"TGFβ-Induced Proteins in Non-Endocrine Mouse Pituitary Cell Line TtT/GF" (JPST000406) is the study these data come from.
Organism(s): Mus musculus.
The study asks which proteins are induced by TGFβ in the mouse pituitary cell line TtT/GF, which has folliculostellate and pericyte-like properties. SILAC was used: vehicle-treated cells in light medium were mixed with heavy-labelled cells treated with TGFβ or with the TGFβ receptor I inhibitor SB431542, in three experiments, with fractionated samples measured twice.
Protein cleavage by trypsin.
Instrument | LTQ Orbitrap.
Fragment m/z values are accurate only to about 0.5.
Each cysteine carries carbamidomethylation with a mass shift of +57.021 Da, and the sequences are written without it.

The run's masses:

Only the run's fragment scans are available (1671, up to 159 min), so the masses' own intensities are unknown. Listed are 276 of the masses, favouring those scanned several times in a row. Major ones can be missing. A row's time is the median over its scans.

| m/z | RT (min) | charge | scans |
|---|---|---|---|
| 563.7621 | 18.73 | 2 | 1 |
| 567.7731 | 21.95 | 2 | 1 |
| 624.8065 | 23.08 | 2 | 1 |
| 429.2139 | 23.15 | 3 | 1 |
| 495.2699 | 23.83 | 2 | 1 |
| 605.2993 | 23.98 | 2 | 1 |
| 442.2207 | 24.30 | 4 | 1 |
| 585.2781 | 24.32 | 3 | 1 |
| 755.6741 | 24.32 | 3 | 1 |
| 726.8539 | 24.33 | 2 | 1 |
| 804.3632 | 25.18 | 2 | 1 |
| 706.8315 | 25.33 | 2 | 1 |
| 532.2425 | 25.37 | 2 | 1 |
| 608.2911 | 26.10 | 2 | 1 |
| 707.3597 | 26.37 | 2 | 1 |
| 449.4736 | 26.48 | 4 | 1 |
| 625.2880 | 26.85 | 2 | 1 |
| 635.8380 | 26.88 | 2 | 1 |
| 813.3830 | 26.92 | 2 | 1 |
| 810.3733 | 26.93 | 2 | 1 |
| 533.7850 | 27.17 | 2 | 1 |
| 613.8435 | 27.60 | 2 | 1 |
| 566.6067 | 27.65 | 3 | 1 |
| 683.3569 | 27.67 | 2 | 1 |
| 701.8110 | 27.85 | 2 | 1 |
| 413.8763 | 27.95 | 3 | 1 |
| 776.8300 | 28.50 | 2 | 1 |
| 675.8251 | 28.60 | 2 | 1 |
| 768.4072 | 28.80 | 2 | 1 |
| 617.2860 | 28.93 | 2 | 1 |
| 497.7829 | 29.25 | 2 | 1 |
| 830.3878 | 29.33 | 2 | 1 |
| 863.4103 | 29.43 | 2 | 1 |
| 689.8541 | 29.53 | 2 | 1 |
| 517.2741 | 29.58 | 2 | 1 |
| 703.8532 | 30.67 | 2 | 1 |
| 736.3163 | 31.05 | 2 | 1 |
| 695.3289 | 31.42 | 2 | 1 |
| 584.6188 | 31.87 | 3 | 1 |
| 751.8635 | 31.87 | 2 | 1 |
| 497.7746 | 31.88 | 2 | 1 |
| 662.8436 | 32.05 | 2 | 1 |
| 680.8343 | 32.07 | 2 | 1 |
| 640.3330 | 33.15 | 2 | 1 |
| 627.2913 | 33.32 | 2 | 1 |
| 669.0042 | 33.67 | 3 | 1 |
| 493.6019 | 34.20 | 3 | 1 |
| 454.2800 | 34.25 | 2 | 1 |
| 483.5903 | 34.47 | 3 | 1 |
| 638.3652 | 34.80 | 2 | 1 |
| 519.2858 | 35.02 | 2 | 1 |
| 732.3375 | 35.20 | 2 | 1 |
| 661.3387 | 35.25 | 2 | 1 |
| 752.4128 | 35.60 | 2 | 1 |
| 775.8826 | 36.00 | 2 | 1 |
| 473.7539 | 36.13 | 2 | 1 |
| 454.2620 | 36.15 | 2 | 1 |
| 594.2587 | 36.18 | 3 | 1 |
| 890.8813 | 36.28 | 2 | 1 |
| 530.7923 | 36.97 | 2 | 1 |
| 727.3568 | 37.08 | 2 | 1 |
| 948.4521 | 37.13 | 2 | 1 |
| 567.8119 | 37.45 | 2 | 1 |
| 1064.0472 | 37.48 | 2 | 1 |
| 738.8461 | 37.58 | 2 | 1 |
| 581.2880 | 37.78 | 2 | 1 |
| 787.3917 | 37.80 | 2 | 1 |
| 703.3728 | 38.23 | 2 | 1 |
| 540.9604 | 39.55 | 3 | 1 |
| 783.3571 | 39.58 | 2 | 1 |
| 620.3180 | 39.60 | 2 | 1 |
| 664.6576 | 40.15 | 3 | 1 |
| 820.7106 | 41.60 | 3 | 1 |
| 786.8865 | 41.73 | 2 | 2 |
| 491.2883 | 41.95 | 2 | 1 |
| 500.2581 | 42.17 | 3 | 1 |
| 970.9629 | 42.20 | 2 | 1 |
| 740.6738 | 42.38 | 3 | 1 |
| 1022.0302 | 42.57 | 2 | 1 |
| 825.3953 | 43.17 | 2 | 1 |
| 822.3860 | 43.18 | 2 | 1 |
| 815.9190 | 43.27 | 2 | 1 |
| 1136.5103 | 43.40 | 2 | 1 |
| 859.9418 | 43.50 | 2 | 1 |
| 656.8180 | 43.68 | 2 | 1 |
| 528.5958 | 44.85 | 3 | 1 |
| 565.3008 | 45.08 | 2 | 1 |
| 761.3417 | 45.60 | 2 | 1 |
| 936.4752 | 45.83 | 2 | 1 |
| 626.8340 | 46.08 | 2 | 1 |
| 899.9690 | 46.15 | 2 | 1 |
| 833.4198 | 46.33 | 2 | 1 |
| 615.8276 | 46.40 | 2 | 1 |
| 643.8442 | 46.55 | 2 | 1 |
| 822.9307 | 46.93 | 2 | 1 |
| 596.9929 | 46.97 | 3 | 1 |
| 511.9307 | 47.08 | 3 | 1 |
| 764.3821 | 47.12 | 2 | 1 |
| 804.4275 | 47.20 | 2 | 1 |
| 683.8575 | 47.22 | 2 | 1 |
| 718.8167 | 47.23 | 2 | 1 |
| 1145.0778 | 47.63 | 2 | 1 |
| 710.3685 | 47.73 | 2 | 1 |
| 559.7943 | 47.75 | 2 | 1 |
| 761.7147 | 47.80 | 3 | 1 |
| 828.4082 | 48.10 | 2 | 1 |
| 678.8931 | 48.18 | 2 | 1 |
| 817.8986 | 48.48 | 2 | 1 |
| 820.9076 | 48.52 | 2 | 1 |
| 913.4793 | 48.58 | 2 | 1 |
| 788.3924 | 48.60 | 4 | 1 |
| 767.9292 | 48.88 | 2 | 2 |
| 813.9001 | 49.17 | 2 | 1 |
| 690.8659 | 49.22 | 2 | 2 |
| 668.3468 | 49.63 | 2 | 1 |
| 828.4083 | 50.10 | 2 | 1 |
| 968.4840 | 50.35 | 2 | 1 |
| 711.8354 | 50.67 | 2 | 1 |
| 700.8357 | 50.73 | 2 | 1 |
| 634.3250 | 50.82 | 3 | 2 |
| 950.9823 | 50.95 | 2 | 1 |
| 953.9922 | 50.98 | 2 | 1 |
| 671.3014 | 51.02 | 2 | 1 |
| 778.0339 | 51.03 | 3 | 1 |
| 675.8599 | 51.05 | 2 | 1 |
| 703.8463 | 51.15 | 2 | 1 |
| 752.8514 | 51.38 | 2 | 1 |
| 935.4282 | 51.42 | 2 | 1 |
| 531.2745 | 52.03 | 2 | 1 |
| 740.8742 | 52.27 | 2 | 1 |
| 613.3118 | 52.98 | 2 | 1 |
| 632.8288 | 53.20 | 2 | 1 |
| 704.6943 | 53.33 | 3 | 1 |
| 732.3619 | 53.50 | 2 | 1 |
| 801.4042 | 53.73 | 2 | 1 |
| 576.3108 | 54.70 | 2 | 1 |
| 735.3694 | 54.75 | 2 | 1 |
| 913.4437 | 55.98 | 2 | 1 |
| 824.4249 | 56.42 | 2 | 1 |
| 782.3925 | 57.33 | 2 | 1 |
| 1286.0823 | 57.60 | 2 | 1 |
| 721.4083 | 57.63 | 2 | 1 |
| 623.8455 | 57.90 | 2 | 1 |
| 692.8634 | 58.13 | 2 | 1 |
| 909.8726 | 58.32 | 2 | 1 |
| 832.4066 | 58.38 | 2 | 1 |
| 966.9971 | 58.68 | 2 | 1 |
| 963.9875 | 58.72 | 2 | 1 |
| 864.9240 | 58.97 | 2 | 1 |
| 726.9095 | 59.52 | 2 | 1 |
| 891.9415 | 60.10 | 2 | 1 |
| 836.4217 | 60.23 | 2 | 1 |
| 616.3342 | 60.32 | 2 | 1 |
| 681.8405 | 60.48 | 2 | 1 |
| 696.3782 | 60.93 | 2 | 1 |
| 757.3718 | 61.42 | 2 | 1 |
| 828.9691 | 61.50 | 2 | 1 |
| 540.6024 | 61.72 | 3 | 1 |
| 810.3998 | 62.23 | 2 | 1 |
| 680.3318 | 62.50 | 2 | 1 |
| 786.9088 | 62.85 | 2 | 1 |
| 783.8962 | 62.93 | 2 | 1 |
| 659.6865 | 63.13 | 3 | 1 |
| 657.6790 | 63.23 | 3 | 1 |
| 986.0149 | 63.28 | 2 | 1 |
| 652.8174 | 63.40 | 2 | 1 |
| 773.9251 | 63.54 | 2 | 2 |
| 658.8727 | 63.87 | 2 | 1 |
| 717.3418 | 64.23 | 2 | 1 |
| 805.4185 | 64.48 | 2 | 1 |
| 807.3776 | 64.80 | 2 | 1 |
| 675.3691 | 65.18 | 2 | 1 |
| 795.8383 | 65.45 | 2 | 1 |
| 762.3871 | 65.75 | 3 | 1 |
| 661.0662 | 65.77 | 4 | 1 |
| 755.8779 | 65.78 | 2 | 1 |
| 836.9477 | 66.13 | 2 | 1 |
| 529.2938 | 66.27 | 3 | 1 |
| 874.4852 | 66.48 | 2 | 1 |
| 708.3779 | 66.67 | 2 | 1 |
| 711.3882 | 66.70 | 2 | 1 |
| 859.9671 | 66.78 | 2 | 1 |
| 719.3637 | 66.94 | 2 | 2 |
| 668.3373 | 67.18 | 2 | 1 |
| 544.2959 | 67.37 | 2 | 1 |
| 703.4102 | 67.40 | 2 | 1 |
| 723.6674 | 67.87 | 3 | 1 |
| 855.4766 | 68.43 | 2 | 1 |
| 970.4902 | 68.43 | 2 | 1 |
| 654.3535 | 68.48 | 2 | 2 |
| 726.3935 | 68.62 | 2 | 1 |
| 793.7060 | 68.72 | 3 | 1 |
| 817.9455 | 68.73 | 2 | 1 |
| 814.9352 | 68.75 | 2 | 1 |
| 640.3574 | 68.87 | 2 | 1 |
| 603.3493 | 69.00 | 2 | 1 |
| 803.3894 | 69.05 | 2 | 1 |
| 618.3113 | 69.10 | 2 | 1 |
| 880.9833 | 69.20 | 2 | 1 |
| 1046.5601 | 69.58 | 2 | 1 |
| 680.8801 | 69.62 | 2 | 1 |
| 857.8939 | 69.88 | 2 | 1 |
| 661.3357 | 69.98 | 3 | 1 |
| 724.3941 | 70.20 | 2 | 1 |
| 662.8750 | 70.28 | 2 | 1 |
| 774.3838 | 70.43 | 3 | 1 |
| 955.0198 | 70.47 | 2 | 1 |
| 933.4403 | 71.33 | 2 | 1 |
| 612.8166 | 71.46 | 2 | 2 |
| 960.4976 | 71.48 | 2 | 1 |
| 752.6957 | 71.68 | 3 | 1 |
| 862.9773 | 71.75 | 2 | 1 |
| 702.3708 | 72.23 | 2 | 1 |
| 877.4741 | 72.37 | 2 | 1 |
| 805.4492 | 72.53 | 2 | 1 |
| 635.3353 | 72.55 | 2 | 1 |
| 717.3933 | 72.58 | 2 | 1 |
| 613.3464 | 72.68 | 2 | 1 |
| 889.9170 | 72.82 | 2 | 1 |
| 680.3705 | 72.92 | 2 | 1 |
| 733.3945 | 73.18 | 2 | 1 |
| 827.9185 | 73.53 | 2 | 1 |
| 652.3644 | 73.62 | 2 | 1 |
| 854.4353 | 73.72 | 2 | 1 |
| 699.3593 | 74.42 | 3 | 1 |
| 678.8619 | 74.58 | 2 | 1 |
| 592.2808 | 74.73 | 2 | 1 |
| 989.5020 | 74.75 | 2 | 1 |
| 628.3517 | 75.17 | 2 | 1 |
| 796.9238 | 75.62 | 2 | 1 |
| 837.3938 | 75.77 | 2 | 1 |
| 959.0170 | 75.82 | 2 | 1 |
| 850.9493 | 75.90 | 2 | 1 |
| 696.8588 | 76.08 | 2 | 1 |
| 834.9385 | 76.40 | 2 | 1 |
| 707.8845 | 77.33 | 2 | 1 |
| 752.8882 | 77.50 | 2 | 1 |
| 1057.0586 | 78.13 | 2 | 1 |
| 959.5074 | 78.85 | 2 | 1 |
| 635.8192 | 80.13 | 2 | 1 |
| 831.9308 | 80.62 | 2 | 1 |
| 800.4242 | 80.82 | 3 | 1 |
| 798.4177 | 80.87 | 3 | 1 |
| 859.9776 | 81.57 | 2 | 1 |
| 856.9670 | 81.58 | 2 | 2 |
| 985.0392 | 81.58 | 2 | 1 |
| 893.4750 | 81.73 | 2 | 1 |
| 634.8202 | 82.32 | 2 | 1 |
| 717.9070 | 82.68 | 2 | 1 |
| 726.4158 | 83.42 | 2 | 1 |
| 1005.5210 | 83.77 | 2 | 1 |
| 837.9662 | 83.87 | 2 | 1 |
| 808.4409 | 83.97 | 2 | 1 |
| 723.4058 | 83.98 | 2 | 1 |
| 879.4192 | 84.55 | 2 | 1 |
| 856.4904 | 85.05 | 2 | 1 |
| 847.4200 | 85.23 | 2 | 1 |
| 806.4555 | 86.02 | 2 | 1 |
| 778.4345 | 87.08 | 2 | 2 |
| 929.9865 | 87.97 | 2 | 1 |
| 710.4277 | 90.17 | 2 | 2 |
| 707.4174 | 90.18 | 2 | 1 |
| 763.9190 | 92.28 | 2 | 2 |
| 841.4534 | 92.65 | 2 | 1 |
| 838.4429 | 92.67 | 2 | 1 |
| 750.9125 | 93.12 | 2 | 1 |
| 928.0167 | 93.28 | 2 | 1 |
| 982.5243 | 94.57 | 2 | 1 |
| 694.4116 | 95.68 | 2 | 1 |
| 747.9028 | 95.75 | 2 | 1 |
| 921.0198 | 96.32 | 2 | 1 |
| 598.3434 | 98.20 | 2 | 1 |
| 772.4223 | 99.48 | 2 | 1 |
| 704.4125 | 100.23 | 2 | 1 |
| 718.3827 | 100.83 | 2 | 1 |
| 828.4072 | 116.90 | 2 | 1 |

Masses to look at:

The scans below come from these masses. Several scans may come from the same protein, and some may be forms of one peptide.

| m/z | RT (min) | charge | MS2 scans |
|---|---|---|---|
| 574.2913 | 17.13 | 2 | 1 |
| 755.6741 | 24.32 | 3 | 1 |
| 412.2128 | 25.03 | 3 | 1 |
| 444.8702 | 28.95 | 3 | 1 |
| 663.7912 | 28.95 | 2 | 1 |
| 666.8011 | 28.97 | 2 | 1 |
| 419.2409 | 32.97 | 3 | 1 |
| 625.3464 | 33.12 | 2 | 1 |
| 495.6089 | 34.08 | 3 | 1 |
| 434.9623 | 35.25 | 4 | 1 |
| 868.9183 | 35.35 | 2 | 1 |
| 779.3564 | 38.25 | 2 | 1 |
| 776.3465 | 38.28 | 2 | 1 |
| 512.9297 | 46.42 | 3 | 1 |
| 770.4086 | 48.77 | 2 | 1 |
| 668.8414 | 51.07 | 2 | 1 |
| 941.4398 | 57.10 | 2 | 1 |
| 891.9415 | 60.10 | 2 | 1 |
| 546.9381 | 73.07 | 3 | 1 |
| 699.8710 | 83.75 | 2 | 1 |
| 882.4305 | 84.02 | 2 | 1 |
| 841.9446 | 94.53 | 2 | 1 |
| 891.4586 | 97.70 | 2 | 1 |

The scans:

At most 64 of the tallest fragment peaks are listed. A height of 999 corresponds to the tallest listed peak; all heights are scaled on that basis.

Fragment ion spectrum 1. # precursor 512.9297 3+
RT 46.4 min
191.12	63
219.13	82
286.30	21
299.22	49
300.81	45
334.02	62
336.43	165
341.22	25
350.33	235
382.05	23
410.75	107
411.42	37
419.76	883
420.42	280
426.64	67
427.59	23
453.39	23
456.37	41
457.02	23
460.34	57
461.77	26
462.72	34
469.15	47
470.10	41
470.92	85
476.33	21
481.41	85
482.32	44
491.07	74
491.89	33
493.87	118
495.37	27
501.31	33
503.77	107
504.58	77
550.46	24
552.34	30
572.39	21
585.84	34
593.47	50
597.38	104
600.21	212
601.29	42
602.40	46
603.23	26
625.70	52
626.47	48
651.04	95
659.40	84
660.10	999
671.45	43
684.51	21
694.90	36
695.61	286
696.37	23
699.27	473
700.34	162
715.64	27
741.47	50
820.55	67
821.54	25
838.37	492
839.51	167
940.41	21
Fragment annotation:
| m/z | ion |
|---|---|
| 597.38 | y_5 |
| 741.47 | y_7 +GS |
| 838.37 | y_8 +P |
| 419.76 | y_8++ |
| 602.40 | y_11++ +EHV |
| 660.10 | y_12++ +D |
| 695.61 | y_13++ +A |
| 219.13 | b_2 +FA |
| 334.02 | b_3 +D |
| 600.21 | b_5 +EH |
| 699.27 | b_6 +V |
| 350.33 | b_6++ |
| 940.41 | b_9 +PGS |
| 470.92 | b_9++ |
| 410.75 | y_8-H2O++ |
| 651.04 | y_12-H2O++ |
| 191.12 | a_2 |
| 601.29 | b_5 13C |
| 700.34 | b_6 13C |
| 839.51 | y_8 13C |
Peptide candidates:
- FADEHVPGSPFTVK(+6)	99%

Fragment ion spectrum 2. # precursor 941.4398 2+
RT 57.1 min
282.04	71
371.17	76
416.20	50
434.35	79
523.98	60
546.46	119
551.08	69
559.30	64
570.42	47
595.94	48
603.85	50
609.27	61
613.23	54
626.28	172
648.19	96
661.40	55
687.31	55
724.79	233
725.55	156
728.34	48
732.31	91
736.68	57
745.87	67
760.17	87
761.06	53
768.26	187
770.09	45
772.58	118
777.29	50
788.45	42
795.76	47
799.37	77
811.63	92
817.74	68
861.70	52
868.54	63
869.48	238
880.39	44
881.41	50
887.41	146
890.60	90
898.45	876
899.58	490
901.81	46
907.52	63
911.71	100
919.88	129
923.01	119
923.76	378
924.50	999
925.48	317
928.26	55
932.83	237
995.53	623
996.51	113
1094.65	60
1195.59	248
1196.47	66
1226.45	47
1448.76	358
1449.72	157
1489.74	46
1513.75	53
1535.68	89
Fragment annotation:
| m/z | ion |
|---|---|
| 924.50 | y_7 |
| 995.53 | y_8 +A |
| 1094.65 | y_9 +V |
| 1195.59 | y_10 +T |
| 648.19 | y_11++ +V |
| 1448.76 | y_13 +PG |
| 724.79 | y_13++ |
| 1535.68 | y_14 +S |
| 861.70 | y_15++ +W |
| 687.31 | b_6 |
| 788.45 | b_7 +T |
| 887.41 | b_8 +V |
| 907.52 | y_7-NH3 |
| 416.20 | b_3-H2O |
| 869.48 | b_8-H2O |
| 925.48 | y_7 13C |
| 996.51 | y_8 13C |
| 1196.47 | y_10 13C |
| 1449.72 | y_13 13C |
Peptide candidates:
- CWSPGVTVAPEM(ox)CPIR(+6)	95%

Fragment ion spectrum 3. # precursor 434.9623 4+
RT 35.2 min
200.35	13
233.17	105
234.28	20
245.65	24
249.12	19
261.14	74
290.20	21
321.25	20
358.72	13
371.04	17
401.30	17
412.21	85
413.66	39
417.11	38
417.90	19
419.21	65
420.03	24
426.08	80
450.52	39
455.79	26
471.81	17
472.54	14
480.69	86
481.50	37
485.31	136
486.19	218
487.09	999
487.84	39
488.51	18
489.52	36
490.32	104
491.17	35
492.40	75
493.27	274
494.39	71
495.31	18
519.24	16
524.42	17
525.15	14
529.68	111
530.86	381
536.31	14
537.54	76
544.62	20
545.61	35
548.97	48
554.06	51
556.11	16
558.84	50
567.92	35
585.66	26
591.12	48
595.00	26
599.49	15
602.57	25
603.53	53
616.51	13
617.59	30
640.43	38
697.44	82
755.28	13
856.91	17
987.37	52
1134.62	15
Fragment annotation:
| m/z | ion |
|---|---|
| 290.20 | y_2 +HK(+6) |
| 490.32 | y_4 +AE |
| 245.65 | y_4++ |
| 548.97 | y_10++ |
| 412.21 | y_11+++ +H |
| 493.27 | y_13+++ +QD |
| 530.86 | y_14+++ +L |
| 261.14 | b_2 +FL |
| 987.37 | b_9 |
| 567.92 | b_10++ +F |
| 486.19 | b_4-H2O |
| 485.31 | b_9-H2O++ |
| 558.84 | b_10-H2O++ |
| 233.17 | a_2 |
| 487.09 | y_13-H2O+++ or b_4-NH3 |
| 491.17 | y_4 13C |
Peptide candidates:
- FLQDHGSDSFLAEHK(+6)	99%

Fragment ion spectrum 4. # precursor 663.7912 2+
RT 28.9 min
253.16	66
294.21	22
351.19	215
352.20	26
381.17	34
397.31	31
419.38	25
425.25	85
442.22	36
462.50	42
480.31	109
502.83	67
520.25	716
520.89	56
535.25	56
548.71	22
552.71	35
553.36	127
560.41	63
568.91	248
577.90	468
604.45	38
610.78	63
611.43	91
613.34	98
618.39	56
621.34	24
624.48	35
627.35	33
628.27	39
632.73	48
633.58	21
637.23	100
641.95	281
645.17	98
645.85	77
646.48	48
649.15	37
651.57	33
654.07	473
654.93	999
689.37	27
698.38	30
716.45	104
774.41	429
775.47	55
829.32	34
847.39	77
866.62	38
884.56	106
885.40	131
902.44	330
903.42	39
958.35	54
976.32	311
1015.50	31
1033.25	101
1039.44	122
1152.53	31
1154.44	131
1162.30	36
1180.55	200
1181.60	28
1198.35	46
Fragment annotation:
| m/z | ion |
|---|---|
| 294.21 | y_2 +FK |
| 351.19 | y_3 +G |
| 480.31 | y_4 +E |
| 611.43 | y_5 +M |
| 774.41 | y_6 +Y |
| 902.44 | y_7 +Q |
| 1039.44 | y_8 +H |
| 520.25 | y_8++ |
| 1154.44 | y_9 +D |
| 577.90 | y_9++ |
| 613.34 | y_10++ +A |
| 425.25 | b_4 |
| 553.36 | b_5 +Q |
| 716.45 | b_6 +Y |
| 847.39 | b_7 +M |
| 976.32 | b_8 +E |
| 1033.25 | b_9 +G |
| 1180.55 | b_10 +F |
| 884.56 | y_7-H2O |
| 885.40 | y_7-NH3 |
| 568.91 | y_9-H2O++ |
| 535.25 | b_5-H2O |
| 698.38 | b_6-H2O |
| 829.32 | b_7-H2O |
| 958.35 | b_8-H2O |
| 1015.50 | b_9-H2O |
| 397.31 | a_4 |
| 1152.53 | a_10 |
| 654.93 | prec-H2O++ |
| 352.20 | y_3 13C |
| 775.47 | y_6 13C |
| 903.42 | y_7 13C |
| 1181.60 | b_10 13C |
Peptide candidates:
- TADHQYMEGFK	99%

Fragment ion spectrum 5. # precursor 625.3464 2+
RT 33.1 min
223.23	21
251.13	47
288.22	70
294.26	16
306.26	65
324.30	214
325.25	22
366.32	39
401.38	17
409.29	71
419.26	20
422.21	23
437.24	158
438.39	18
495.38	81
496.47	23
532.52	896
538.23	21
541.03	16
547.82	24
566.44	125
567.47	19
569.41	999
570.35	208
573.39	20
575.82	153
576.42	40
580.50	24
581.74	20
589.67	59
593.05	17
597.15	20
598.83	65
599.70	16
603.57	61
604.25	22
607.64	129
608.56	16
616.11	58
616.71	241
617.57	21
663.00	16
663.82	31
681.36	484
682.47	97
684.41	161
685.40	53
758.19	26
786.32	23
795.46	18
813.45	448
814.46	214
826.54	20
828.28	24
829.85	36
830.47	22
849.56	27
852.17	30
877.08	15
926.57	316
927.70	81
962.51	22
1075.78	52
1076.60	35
Fragment annotation:
| m/z | ion |
|---|---|
| 288.22 | y_2 +IR |
| 401.38 | y_3 +L |
| 569.41 | y_5 +PA |
| 684.41 | y_6 +D |
| 813.45 | y_7 +E |
| 926.57 | y_8 +I |
| 532.52 | y_9++ +H |
| 575.82 | y_10++ +S |
| 324.30 | b_3 +VSH |
| 437.24 | b_4 +I |
| 566.44 | b_5 +E |
| 681.36 | b_6 +D |
| 849.56 | b_8 +PA |
| 962.51 | b_9 +L |
| 795.46 | y_7-H2O |
| 306.26 | b_3-H2O |
| 419.26 | b_4-H2O |
| 409.29 | a_4 |
| 616.71 | prec-H2O++ |
| 438.39 | b_4 13C |
| 567.47 | b_5 13C |
| 570.35 | y_5 13C |
| 682.47 | b_6 13C |
| 685.40 | y_6 13C |
| 814.46 | y_7 13C |
| 927.70 | y_8 13C |
Peptide candidates:
- VSHIEDPALIR	99%

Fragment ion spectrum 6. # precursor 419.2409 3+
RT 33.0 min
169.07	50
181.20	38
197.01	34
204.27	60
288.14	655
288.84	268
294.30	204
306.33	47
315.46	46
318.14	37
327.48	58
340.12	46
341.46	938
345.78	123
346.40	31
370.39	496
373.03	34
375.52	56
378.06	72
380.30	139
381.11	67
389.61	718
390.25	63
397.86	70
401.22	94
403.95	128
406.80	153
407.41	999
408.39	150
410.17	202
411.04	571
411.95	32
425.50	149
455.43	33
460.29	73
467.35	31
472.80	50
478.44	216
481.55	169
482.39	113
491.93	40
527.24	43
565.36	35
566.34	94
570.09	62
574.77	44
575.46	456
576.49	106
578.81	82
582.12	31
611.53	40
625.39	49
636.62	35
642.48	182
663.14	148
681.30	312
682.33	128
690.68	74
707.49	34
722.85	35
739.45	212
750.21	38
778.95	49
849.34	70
Against scan 5, this peptide measures about 6.02 Da heavier. Shared peaks include scan 5's b_5 and b_6. Shifted by that mass, divided by the ion's charge: that scan's y_2 to 294.30, y_3 to 407.41, y_5 to 575.46, y_10++ to 578.81.
Fragment annotation:
| m/z | ion |
|---|---|
| 181.20 | y_1 +R(+6) |
| 294.30 | y_2 +I |
| 407.41 | y_3 +L |
| 478.44 | y_4 +A |
| 575.46 | y_5 +P |
| 288.14 | y_5++ |
| 345.78 | y_6++ +D |
| 410.17 | y_7++ +E |
| 578.81 | y_10++ +SHI |
| 566.34 | b_5 |
| 681.30 | b_6 +D |
| 341.46 | b_6++ |
| 389.61 | b_7++ +P |
| 425.50 | b_8++ +A |
| 408.39 | y_3 13C |
| 576.49 | y_5 13C |
| 682.33 | b_6 13C |
Peptide candidates:
- VSHIEDPALIR(+6)	99%

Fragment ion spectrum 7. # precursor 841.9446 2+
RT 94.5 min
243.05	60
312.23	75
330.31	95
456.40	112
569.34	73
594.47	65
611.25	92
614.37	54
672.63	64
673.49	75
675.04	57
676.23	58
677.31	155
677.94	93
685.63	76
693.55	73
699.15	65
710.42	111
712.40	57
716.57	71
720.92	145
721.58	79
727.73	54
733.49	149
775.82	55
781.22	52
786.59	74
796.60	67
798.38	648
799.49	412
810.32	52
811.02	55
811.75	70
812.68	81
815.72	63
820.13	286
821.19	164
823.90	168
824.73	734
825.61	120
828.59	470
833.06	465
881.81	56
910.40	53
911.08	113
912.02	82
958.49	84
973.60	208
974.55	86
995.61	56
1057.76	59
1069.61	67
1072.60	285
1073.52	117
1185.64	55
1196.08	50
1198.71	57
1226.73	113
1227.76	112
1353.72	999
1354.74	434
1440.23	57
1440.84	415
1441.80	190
Fragment annotation:
| m/z | ion |
|---|---|
| 456.40 | y_4 |
| 569.34 | y_5 +L |
| 716.57 | y_6 +F |
| 973.60 | y_8 +QE |
| 1072.60 | y_9 +V |
| 1185.64 | y_10 +I |
| 1353.72 | y_12 +PA |
| 677.31 | y_12++ |
| 1440.84 | y_13 +S |
| 720.92 | y_13++ |
| 243.05 | b_2 +NQ |
| 330.31 | b_3 +S |
| 611.25 | b_6 +PAI |
| 710.42 | b_7 +V |
| 828.59 | y_7-NH3 |
| 312.23 | b_3-H2O |
| 594.47 | b_6-NH3 |
| 693.55 | b_7-NH3 |
| 833.06 | prec-H2O++ |
| 974.55 | y_8 13C |
| 1073.52 | y_9 13C |
| 1354.74 | y_12 13C |
| 1441.80 | y_13 13C |
Peptide candidates:
- NQSPAIVQEFLTAMK(+6)	99%

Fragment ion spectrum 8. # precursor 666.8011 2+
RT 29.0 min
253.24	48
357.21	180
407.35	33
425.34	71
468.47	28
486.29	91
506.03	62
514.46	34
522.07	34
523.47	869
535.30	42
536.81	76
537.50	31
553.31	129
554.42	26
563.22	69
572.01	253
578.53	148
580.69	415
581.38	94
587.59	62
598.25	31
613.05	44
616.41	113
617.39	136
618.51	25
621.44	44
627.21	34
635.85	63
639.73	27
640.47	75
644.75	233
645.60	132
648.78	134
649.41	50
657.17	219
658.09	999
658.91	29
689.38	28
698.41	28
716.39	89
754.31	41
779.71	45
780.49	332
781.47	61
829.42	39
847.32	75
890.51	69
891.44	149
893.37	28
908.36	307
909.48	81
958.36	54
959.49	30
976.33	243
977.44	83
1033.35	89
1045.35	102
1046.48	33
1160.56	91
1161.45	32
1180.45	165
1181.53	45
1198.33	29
Compared with scan 4, this peptide measures about 6.02 Da heavier. Shared peaks include that scan's b_4, b_5, b_6, b_7, b_8, b_9 and b_10. Moved by the same mass: scan 4's y_3 to 357.21, y_4 to 486.29, y_5 to 617.39, y_6 to 780.49, y_7 to 908.36.
Fragment annotation:
| m/z | ion |
|---|---|
| 357.21 | y_3 +GFK(+6) |
| 486.29 | y_4 +E |
| 617.39 | y_5 +M |
| 780.49 | y_6 +Y |
| 908.36 | y_7 +Q |
| 1045.35 | y_8 +H |
| 523.47 | y_8++ |
| 1160.56 | y_9 +D |
| 580.69 | y_9++ |
| 616.41 | y_10++ +A |
| 425.34 | b_4 |
| 553.31 | b_5 +Q |
| 716.39 | b_6 +Y |
| 847.32 | b_7 +M |
| 976.33 | b_8 +E |
| 1033.35 | b_9 +G |
| 1180.45 | b_10 +F |
| 890.51 | y_7-H2O |
| 891.44 | y_7-NH3 |
| 572.01 | y_9-H2O++ |
| 407.35 | b_4-H2O |
| 535.30 | b_5-H2O |
| 698.41 | b_6-H2O |
| 829.42 | b_7-H2O |
| 958.36 | b_8-H2O |
| 658.09 | prec-H2O++ |
| 554.42 | b_5 13C |
| 618.51 | y_5 13C |
| 781.47 | y_6 13C |
| 909.48 | y_7 13C |
| 977.44 | b_8 13C |
| 1046.48 | y_8 13C |
| 1161.45 | y_9 13C |
| 1181.53 | b_10 13C |
Peptide candidates:
- TADHQYMEGFK(+6)	99%

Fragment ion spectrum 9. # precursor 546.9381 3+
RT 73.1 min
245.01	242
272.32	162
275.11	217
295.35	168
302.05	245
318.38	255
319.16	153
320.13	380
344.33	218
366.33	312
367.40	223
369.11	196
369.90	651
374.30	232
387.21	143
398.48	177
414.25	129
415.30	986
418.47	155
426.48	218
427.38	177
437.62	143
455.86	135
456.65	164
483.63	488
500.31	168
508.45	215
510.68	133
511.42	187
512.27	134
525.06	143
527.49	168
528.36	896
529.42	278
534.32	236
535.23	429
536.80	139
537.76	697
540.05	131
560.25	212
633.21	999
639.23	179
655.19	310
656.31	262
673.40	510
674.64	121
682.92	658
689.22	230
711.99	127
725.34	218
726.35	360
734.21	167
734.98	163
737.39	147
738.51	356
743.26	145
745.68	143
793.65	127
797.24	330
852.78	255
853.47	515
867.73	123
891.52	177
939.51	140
Fragment annotation:
| m/z | ion |
|---|---|
| 738.51 | y_6 |
| 369.90 | y_6++ |
| 853.47 | y_7 +D |
| 483.63 | y_8++ +L |
| 633.21 | y_10++ +WI |
| 682.92 | y_11++ +V |
| 275.11 | b_2 +CN |
| 374.30 | b_3 +V |
| 560.25 | b_4 +W |
| 673.40 | b_5 +I |
| 528.36 | b_9-H2O++ |
Peptide candidates:
- CNVWILDGDLYHK(+6)	99%

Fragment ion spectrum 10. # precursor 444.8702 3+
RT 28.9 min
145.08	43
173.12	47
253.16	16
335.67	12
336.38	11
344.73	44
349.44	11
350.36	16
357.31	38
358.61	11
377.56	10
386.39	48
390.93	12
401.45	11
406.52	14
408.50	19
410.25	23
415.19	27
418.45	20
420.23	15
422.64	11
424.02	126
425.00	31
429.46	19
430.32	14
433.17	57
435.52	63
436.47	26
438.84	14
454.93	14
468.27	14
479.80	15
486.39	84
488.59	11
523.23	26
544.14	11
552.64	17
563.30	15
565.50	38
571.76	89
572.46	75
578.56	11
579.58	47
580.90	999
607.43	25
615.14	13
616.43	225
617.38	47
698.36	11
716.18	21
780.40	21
The same neutral mass as scan 8, in a different charge state and at about the same time. Recurring here: scan 8's b_6, y_3, y_4, y_6, y_8++, y_9++ and y_10++.
Fragment annotation:
| m/z | ion |
|---|---|
| 357.31 | y_3 +GFK(+6) |
| 486.39 | y_4 +E |
| 780.40 | y_6 +YM |
| 523.23 | y_8++ +HQ |
| 580.90 | y_9++ +D |
| 616.43 | y_10++ +A |
| 173.12 | b_2 +TA |
| 716.18 | b_6 |
| 424.02 | b_7++ +M |
| 571.76 | y_9-H2O++ |
| 607.43 | y_10-H2O++ |
| 415.19 | b_7-H2O++ |
| 145.08 | a_2 |
Peptide candidates:
- TADHQYMEGFK(+6)	99%

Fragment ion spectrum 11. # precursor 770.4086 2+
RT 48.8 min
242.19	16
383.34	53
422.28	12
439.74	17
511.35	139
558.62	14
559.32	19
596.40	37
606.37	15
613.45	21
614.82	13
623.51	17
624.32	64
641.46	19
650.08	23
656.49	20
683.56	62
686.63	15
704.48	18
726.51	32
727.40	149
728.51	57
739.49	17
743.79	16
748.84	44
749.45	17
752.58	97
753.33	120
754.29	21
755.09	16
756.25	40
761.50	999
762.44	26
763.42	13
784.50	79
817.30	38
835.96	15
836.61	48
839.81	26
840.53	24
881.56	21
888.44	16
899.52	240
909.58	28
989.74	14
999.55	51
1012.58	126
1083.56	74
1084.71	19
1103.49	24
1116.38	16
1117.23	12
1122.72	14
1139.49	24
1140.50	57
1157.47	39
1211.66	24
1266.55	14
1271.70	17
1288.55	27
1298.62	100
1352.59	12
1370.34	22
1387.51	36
Fragment annotation:
| m/z | ion |
|---|---|
| 383.34 | y_3 +MVK(+6) |
| 596.40 | y_5 +NV |
| 683.56 | y_6 +S |
| 784.50 | y_7 +T |
| 899.52 | y_8 +D |
| 1012.58 | y_9 +L |
| 1083.56 | y_10 +A |
| 1211.66 | y_11 +Q |
| 1298.62 | y_12 +S |
| 650.08 | y_12++ |
| 756.25 | b_7 |
| 1157.47 | b_11 |
| 1288.55 | b_12 +M |
| 881.56 | y_8-H2O |
| 511.35 | b_5-NH3 |
| 624.32 | b_6-NH3 |
| 840.53 | b_8-NH3 |
| 1139.49 | b_11-H2O |
| 1140.50 | b_11-NH3 |
| 613.45 | a_6 |
| 761.50 | prec-H2O++ |
| 1084.71 | y_10 13C |
Peptide candidates:
- QLSQALDTSNVMVK(+6)	99%

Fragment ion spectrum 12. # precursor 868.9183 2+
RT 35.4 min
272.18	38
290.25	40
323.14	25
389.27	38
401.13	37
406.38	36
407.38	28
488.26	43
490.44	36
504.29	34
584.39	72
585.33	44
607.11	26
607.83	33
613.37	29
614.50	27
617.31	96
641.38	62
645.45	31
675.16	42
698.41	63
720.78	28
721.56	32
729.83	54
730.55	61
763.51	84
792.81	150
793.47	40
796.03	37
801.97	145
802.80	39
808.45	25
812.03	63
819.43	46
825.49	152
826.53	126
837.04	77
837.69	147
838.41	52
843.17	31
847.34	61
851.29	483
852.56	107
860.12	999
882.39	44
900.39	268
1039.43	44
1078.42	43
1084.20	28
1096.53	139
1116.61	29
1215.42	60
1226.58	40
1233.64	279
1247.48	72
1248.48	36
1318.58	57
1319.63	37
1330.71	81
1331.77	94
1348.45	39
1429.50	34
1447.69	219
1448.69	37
Fragment annotation:
| m/z | ion |
|---|---|
| 290.25 | y_2 +HK(+6) |
| 490.44 | y_4 +AE |
| 837.69 | y_7 +SFL |
| 1096.53 | y_10 +GSD |
| 1233.64 | y_11 +H |
| 617.31 | y_11++ |
| 389.27 | b_3 +FLQ |
| 504.29 | b_4 +D |
| 641.38 | b_5 +H |
| 698.41 | b_6 +G |
| 900.39 | b_8 +SD |
| 1247.48 | b_11 +SFL |
| 1318.58 | b_12 +A |
| 1447.69 | b_13 +E |
| 792.81 | b_14++ +H |
| 272.18 | y_2-H2O |
| 819.43 | y_7-H2O |
| 1330.71 | y_12-H2O |
| 882.39 | b_8-H2O |
| 1116.61 | b_10-H2O |
| 613.37 | a_5 |
| 860.12 | prec-H2O++ |
| 1248.48 | b_11 13C |
| 1319.63 | b_12 13C |
| 1448.69 | b_13 13C |
Peptide candidates:
- FLQDHGSDSFLAEHK(+6)	99%

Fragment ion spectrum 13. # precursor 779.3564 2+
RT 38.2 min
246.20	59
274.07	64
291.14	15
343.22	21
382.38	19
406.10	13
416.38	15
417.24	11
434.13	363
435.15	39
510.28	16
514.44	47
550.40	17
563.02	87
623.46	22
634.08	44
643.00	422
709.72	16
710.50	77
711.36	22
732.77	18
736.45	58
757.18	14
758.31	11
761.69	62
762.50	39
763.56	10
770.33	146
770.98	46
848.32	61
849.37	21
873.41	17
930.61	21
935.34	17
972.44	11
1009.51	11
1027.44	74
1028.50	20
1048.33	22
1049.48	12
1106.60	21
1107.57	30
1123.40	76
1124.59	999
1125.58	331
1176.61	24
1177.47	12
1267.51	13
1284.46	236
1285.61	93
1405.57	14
Fragment annotation:
| m/z | ion |
|---|---|
| 510.28 | y_4 |
| 623.46 | y_5 +L |
| 710.50 | y_6 +S |
| 930.61 | y_8 +GY |
| 1027.44 | y_9 +P |
| 514.44 | y_9++ |
| 1124.59 | y_10 +P |
| 563.02 | y_10++ |
| 1284.46 | y_11 +C |
| 643.00 | y_11++ |
| 274.07 | b_2 +CI |
| 434.13 | b_3 +C |
| 848.32 | b_7 |
| 935.34 | b_8 +S |
| 1048.33 | b_9 +L |
| 1176.61 | b_10 +Q |
| 1405.57 | b_12 +ND |
| 1106.60 | y_10-H2O |
| 1107.57 | y_10-NH3 |
| 246.20 | a_2 |
| 770.33 | prec-H2O++ |
| 435.15 | b_3 13C |
| 711.36 | y_6 13C |
| 849.37 | b_7 13C |
| 1028.50 | y_9 13C |
| 1049.48 | b_9 13C |
| 1125.58 | y_10 13C |
| 1177.47 | b_10 13C |
| 1285.61 | y_11 13C |
Peptide candidates:
- CICPPGYSLQNDK(+6)	99%

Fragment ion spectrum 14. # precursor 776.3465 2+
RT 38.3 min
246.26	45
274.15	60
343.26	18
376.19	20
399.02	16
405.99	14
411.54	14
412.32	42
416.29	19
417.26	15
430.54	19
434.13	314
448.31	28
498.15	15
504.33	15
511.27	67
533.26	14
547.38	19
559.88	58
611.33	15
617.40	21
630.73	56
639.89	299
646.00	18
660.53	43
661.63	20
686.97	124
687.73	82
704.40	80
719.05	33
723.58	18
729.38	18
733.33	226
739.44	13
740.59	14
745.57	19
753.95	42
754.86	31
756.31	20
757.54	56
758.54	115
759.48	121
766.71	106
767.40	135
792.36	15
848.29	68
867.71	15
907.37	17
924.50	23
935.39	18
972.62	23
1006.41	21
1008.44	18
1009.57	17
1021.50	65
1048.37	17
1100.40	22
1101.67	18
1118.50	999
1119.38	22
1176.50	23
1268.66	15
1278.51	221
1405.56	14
Compared with scan 13, the neutral mass is about 6.02 Da lighter. The peaks in common include that scan's b_2, b_3, b_7, b_8, b_10 and b_12. Moved by the same mass, divided by the ion's charge: scan 13's y_5 to 617.40, y_6 to 704.40, y_8 to 924.50, y_9 to 1021.50, y_9++ to 511.27.
Fragment annotation:
| m/z | ion |
|---|---|
| 376.19 | y_3 +NDK |
| 617.40 | y_5 +LQ |
| 704.40 | y_6 +S |
| 924.50 | y_8 +GY |
| 1021.50 | y_9 +P |
| 511.27 | y_9++ |
| 1118.50 | y_10 +P |
| 559.88 | y_10++ |
| 1278.51 | y_11 +C |
| 639.89 | y_11++ |
| 274.15 | b_2 +CI |
| 434.13 | b_3 +C |
| 848.29 | b_7 |
| 935.39 | b_8 +S |
| 1176.50 | b_10 +LQ |
| 1405.56 | b_12 +ND |
| 1100.40 | y_10-H2O |
| 630.73 | y_11-H2O++ |
| 246.26 | a_2 |
| 767.40 | prec-H2O++ |
| 1119.38 | y_10 13C |
Peptide candidates:
- CICPPGYSLQNDK	99%

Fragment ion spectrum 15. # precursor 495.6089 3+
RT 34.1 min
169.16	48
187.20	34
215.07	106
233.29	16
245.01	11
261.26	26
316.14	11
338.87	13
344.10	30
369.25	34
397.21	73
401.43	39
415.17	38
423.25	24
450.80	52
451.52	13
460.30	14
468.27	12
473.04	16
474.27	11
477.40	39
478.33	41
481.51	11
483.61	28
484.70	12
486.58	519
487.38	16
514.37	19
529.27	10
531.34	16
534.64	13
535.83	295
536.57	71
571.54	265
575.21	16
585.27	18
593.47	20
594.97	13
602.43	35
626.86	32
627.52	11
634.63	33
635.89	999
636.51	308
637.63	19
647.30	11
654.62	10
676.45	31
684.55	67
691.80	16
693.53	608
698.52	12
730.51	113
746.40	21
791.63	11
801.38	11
Fragment annotation:
| m/z | ion |
|---|---|
| 401.43 | y_7++ |
| 450.80 | y_8++ +V |
| 486.58 | y_9++ +A |
| 535.83 | y_10++ +V |
| 571.54 | y_11++ +A |
| 635.89 | y_12++ +E |
| 693.53 | y_13++ +D |
| 215.07 | b_2 +VD |
| 344.10 | b_3 +E |
| 415.17 | b_4 +A |
| 626.86 | y_12-H2O++ |
| 397.21 | b_4-H2O |
| 187.20 | a_2 |
Peptide candidates:
- VDEAVAVLQAHQAK(+6)	99%

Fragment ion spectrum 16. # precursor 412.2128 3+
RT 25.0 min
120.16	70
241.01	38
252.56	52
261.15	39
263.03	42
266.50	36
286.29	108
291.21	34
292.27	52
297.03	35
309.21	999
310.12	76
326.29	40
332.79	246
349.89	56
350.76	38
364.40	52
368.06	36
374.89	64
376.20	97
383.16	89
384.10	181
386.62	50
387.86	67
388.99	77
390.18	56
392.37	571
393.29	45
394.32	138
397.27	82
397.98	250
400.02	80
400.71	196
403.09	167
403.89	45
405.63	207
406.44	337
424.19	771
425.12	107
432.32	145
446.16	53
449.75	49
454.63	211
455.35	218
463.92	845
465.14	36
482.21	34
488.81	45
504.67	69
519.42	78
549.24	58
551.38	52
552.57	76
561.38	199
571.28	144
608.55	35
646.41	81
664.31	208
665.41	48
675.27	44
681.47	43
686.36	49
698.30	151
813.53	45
Fragment annotation:
| m/z | ion |
|---|---|
| 309.21 | y_2 +QR(+6) |
| 424.19 | y_3 +D |
| 571.28 | y_4 +F |
| 286.29 | y_4++ |
| 686.36 | y_5 +D |
| 504.67 | y_8++ +HGQ |
| 561.38 | y_9++ +I |
| 364.40 | b_3 +IIH |
| 549.24 | b_5 +GQ |
| 664.31 | b_6 +D |
| 332.79 | b_6++ |
| 463.92 | b_8++ +FD |
| 291.21 | y_2-H2O |
| 403.09 | b_4-H2O |
| 646.41 | b_6-H2O |
| 397.27 | b_7-H2O++ |
| 454.63 | b_8-H2O++ |
| 120.16 | imm(F) |
| 403.89 | b_4-H2O 13C |
| 425.12 | y_3 13C |
| 665.41 | b_6 13C |
Peptide candidates:
- IIHGQDFDQR(+6)	99%

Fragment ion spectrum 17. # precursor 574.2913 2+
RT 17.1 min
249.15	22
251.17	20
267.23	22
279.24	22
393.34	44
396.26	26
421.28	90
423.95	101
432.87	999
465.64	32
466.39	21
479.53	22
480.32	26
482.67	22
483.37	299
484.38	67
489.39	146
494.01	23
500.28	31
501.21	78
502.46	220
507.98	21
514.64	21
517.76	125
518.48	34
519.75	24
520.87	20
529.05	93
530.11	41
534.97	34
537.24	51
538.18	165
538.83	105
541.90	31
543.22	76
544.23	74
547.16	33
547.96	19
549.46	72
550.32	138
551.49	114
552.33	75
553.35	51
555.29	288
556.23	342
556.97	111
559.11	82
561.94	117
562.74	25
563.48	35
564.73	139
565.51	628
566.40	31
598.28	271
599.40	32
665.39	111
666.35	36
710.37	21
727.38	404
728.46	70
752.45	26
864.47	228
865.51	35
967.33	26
Fragment annotation:
| m/z | ion |
|---|---|
| 396.26 | y_3 +TNR(+6) |
| 483.37 | y_4 +S |
| 598.28 | y_5 +D |
| 727.38 | y_6 +E |
| 864.47 | y_7 +H |
| 432.87 | y_7++ |
| 489.39 | y_8++ +I |
| 517.76 | y_9++ +G |
| 421.28 | b_4 |
| 550.32 | b_5 +E |
| 665.39 | b_6 +D |
| 752.45 | b_7 +S |
| 710.37 | y_6-NH3 |
| 423.95 | y_7-H2O++ |
| 393.34 | a_4 |
| 565.51 | prec-H2O++ |
| 484.38 | y_4 13C |
| 599.40 | y_5 13C |
| 666.35 | b_6 13C |
| 728.46 | y_6 13C |
| 865.51 | y_7 13C |
Peptide candidates:
- LGIHEDSTNR(+6)	99%

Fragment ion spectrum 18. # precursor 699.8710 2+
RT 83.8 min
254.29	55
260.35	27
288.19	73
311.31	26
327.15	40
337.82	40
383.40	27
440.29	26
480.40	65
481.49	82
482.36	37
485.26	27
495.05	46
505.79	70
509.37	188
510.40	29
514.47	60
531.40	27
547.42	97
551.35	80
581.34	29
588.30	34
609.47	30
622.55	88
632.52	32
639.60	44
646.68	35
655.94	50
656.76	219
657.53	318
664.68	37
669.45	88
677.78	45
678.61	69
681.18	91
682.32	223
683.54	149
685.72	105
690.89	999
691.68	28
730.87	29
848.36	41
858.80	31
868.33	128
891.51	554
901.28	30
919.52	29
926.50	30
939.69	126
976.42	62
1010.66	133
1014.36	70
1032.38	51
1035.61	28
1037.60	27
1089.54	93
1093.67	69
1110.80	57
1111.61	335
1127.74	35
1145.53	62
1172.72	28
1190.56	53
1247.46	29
Fragment annotation:
| m/z | ion |
|---|---|
| 254.29 | y_2 +TK(+6) |
| 480.40 | y_4 +LI |
| 551.35 | y_5 +A |
| 622.55 | y_6 +A |
| 868.33 | y_8 +DM |
| 939.69 | y_9 +A |
| 1010.66 | y_10 +A |
| 1111.61 | y_11 +T |
| 288.19 | b_2 +TW |
| 531.40 | b_5 +TAA |
| 848.36 | b_8 +DMA |
| 919.52 | b_9 +A |
| 1032.38 | b_10 +L |
| 1145.53 | b_11 +I |
| 1093.67 | y_11-H2O |
| 547.42 | y_11-H2O++ |
| 1127.74 | b_11-H2O |
| 690.89 | prec-H2O++ |
Peptide candidates:
- TWTAADMAALITK(+6)	99%

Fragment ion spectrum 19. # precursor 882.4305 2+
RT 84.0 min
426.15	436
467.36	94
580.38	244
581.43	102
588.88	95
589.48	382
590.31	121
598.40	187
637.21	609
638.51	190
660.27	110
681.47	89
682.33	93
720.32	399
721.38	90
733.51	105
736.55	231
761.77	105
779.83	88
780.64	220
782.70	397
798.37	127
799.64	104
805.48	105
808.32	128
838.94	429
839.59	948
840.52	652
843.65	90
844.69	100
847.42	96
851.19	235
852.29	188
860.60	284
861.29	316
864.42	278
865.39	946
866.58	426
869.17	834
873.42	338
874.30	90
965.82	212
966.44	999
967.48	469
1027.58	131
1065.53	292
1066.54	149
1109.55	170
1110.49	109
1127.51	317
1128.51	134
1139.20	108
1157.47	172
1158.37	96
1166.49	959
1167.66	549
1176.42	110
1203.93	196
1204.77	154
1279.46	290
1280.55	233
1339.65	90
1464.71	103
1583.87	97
Fragment annotation:
| m/z | ion |
|---|---|
| 426.15 | y_4 |
| 589.48 | y_5 +Y |
| 720.32 | y_6 +M |
| 851.19 | y_7 +M |
| 966.44 | y_8 +D |
| 1065.53 | y_9 +V |
| 1166.49 | y_10 +T |
| 1279.46 | y_11 +I |
| 1464.71 | y_13 +GQ |
| 782.70 | y_14++ +V |
| 598.40 | b_6 |
| 798.37 | b_8 +TV |
| 1583.87 | b_15 |
| 467.36 | b_5-H2O |
| 580.38 | b_6-H2O |
| 681.47 | b_7-H2O |
| 682.33 | b_7-NH3 |
| 1027.58 | b_10-NH3 |
| 1157.47 | b_11-H2O |
| 873.42 | prec-H2O++ |
| 590.31 | y_5 13C |
| 721.38 | y_6 13C |
| 967.48 | y_8 13C |
| 1066.54 | y_9 13C |
| 1158.37 | b_11-H2O 13C |
| 1167.66 | y_10 13C |
| 1280.55 | y_11 13C |
Peptide candidates:
- TVVGQITVDMMYGGMR(+6)	99%

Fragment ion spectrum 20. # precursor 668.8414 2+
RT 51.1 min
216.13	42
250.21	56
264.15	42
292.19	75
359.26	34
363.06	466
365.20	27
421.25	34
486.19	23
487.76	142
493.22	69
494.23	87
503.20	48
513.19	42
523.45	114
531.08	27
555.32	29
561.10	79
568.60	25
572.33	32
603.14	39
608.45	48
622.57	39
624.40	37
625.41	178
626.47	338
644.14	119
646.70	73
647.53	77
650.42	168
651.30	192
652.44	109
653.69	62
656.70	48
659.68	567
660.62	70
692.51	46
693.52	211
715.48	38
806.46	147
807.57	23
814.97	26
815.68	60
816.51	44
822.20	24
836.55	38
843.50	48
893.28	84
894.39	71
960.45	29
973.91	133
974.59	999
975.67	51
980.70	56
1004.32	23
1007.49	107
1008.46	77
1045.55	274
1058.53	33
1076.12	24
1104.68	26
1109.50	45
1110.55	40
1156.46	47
Fragment annotation:
| m/z | ion |
|---|---|
| 365.20 | y_3 +ALR(+6) |
| 494.23 | y_4 +E |
| 693.52 | y_6 +AQ |
| 806.46 | y_7 +L |
| 974.59 | y_9 +PA |
| 487.76 | y_9++ |
| 1045.55 | y_10 +A |
| 523.45 | y_10++ |
| 363.06 | b_3 +CMA |
| 531.08 | b_5 +PA |
| 644.14 | b_6 +L |
| 1156.46 | b_11 |
| 513.19 | b_5-H2O |
| 264.15 | a_2 |
| 503.20 | a_5 |
| 659.68 | prec-H2O++ |
| 807.57 | y_7 13C |
| 975.67 | y_9 13C |
Peptide candidates:
- CMAPALAQEALR(+6)	99%

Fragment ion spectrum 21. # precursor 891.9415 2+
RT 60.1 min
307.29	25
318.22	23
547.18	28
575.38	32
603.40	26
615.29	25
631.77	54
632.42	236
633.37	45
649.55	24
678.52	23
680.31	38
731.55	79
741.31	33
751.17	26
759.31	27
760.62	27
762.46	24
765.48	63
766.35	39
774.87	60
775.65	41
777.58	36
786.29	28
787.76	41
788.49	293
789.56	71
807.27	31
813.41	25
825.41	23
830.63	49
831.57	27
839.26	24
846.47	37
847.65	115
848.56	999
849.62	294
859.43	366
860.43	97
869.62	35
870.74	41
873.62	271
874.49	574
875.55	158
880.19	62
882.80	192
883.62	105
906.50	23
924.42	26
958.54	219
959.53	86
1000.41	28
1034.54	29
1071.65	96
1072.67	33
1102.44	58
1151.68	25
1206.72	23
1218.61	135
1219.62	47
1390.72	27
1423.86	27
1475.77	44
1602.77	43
Fragment annotation:
| m/z | ion |
|---|---|
| 318.22 | y_2 +HR(+6) |
| 575.38 | y_4 +QE |
| 632.42 | y_5 +G |
| 788.49 | y_7 +GV |
| 859.43 | y_8 +A |
| 958.54 | y_9 +V |
| 1071.65 | y_10 +L |
| 1218.61 | y_11 +F |
| 1390.72 | y_13 +GD |
| 825.41 | b_8 |
| 924.42 | b_9 +V |
| 1151.68 | b_12 +AGV |
| 1602.77 | b_16 |
| 615.29 | y_5-NH3 |
| 547.18 | b_6-H2O |
| 807.27 | b_8-H2O |
| 906.50 | b_9-H2O |
| 1034.54 | b_11-H2O |
| 882.80 | prec-H2O++ |
| 633.37 | y_5 13C |
| 789.56 | y_7 13C |
| 860.43 | y_8 13C |
| 959.53 | y_9 13C |
| 1072.67 | y_10 13C |
| 1219.62 | y_11 13C |
Peptide candidates:
- FSSAGDFLVAGVGQEHR(+6)	99%

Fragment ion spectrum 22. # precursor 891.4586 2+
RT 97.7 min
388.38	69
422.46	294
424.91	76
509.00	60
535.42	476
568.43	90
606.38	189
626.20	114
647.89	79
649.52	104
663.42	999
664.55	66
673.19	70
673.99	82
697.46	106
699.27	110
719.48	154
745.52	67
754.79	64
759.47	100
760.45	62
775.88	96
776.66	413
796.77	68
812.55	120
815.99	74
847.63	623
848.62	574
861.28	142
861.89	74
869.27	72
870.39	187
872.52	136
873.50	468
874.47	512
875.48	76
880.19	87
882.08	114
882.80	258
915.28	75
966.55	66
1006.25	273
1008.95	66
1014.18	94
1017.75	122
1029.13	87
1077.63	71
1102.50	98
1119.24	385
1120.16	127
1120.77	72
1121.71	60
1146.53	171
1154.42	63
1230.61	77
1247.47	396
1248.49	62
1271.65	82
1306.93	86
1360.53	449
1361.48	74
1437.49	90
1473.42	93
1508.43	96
Fragment annotation:
| m/z | ion |
|---|---|
| 422.46 | y_3 +LQR(+6) |
| 535.42 | y_4 +L |
| 606.38 | y_5 +A |
| 663.42 | y_6 +G |
| 776.66 | y_7 +L |
| 1017.75 | y_9 +QI |
| 1146.53 | y_10 +E |
| 1306.93 | y_11 +C |
| 719.48 | y_12++ +M |
| 754.79 | y_13++ +A |
| 1006.25 | b_8 |
| 1119.24 | b_9 +L |
| 1247.47 | b_11 +GA |
| 1360.53 | b_12 +L |
| 759.47 | y_7-NH3 |
| 872.52 | y_8-NH3 |
| 1102.50 | b_9-NH3 |
| 1230.61 | b_11-NH3 |
| 664.55 | y_6 13C |
| 760.45 | y_7-NH3 13C |
| 1120.16 | b_9 13C |
| 1248.49 | b_11 13C |
| 1361.48 | b_12 13C |
Peptide candidates:
- CLAMCEQILGALLQR(+6)	99%

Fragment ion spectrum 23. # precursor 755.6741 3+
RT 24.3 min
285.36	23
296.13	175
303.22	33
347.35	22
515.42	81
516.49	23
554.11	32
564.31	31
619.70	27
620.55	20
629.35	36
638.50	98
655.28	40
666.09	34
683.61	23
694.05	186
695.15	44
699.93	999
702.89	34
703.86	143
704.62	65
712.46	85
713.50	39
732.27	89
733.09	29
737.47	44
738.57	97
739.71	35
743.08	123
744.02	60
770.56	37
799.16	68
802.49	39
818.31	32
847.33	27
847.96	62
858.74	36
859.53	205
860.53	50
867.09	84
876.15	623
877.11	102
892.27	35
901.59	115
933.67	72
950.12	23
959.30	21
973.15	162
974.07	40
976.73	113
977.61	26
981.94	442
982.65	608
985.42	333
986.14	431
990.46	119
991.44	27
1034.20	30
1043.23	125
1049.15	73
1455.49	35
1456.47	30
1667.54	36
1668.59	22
Fragment annotation:
| m/z | ion |
|---|---|
| 296.13 | y_2 +DR(+6) |
| 802.49 | y_7 |
| 859.53 | y_8 +G |
| 990.46 | y_9 +M |
| 564.31 | y_10++ +H |
| 770.56 | y_16++ |
| 799.16 | y_17++ +G |
| 847.33 | y_18++ +P |
| 876.15 | y_19++ +G |
| 933.67 | y_20++ +D |
| 981.94 | y_21++ +P |
| 1049.15 | y_22++ +K(+6) |
| 699.93 | y_22+++ |
| 303.22 | b_3 +APK(+6) |
| 515.42 | b_5 +PD |
| 638.50 | b_15++ |
| 703.86 | b_16++ +M |
| 985.42 | b_22++ |
| 1043.23 | b_23++ +D |
| 867.09 | y_19-H2O++ |
| 973.15 | y_21-H2O++ |
| 285.36 | b_3-H2O |
| 629.35 | b_15-H2O++ |
| 976.73 | b_22-H2O++ |
| 1034.20 | b_23-H2O++ |
| 694.05 | y_22-H2O+++ or y_22-NH3+++ |
| 732.27 | y_23+++ or b_17++ |
| 516.49 | b_5 13C |
| 860.53 | y_8 13C |
| 991.44 | y_9 13C |
Peptide candidates:
- APK(+6)PDGPGGGPGGSHMGGNYGDDR(+6)	99%

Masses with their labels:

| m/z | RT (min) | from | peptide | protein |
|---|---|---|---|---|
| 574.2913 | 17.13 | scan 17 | LGIHEDSTNR(+6) | Hsp90ab1 |
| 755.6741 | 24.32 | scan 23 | APK(+6)PDGPGGGPGGSHMGGNYGDDR(+6) | Fus |
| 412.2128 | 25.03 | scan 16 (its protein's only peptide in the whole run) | IIHGQDFDQR(+6) | Gna13 (rests on one peptide) |
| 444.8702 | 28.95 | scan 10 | TADHQYMEGFK(+6) | Cdc37 |
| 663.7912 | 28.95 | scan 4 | TADHQYMEGFK | Cdc37 |
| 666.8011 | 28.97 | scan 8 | TADHQYMEGFK(+6) | Cdc37 |
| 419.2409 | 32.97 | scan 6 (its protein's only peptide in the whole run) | VSHIEDPALIR(+6) | Ndufb4 (rests on one peptide) |
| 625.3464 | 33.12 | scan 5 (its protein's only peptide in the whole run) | VSHIEDPALIR | Ndufb4 (rests on one peptide) |
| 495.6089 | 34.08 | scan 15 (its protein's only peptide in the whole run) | VDEAVAVLQAHQAK(+6) | Pabpc1 (rests on one peptide) |
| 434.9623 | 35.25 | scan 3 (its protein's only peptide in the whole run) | FLQDHGSDSFLAEHK(+6) | Fkbp3 (rests on one peptide) |
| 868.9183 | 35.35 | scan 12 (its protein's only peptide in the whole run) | FLQDHGSDSFLAEHK(+6) | Fkbp3 (rests on one peptide) |
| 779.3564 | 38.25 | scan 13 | CICPPGYSLQNDK(+6) | Fbn1 |
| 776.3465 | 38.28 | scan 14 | CICPPGYSLQNDK | Fbn1 |
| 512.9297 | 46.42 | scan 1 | FADEHVPGSPFTVK(+6) | Flnb |
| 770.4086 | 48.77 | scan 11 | QLSQALDTSNVMVK(+6) | Inf2 |
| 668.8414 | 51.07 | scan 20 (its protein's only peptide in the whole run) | CMAPALAQEALR(+6) | Tradd (rests on one peptide) |
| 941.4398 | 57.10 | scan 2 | CWSPGVTVAPEM(ox)CPIR(+6) | Fbn1 |
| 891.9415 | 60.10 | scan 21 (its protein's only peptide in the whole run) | FSSAGDFLVAGVGQEHR(+6) | Rrp9 (rests on one peptide) |
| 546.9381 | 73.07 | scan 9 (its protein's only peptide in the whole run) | CNVWILDGDLYHK(+6) | Dync1li1 (or a close relative) (rests on one peptide) |
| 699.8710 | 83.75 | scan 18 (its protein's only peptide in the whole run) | TWTAADMAALITK(+6) | H2-K1 (or a close relative) (rests on one peptide) |
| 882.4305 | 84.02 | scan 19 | TVVGQITVDMMYGGMR(+6) | Cs |
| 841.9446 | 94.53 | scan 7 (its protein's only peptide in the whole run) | NQSPAIVQEFLTAMK(+6) | Crcp (rests on one peptide) |
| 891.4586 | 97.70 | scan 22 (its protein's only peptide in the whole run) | CLAMCEQILGALLQR(+6) | Renbp (rests on one peptide) |

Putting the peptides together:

- Scans 2, 13 and 14: 2 peptides of Fibrillin-1 (Fbn1, Q61554). These scans cover residues 365-380 and 2000-2012 of its 2873 residues.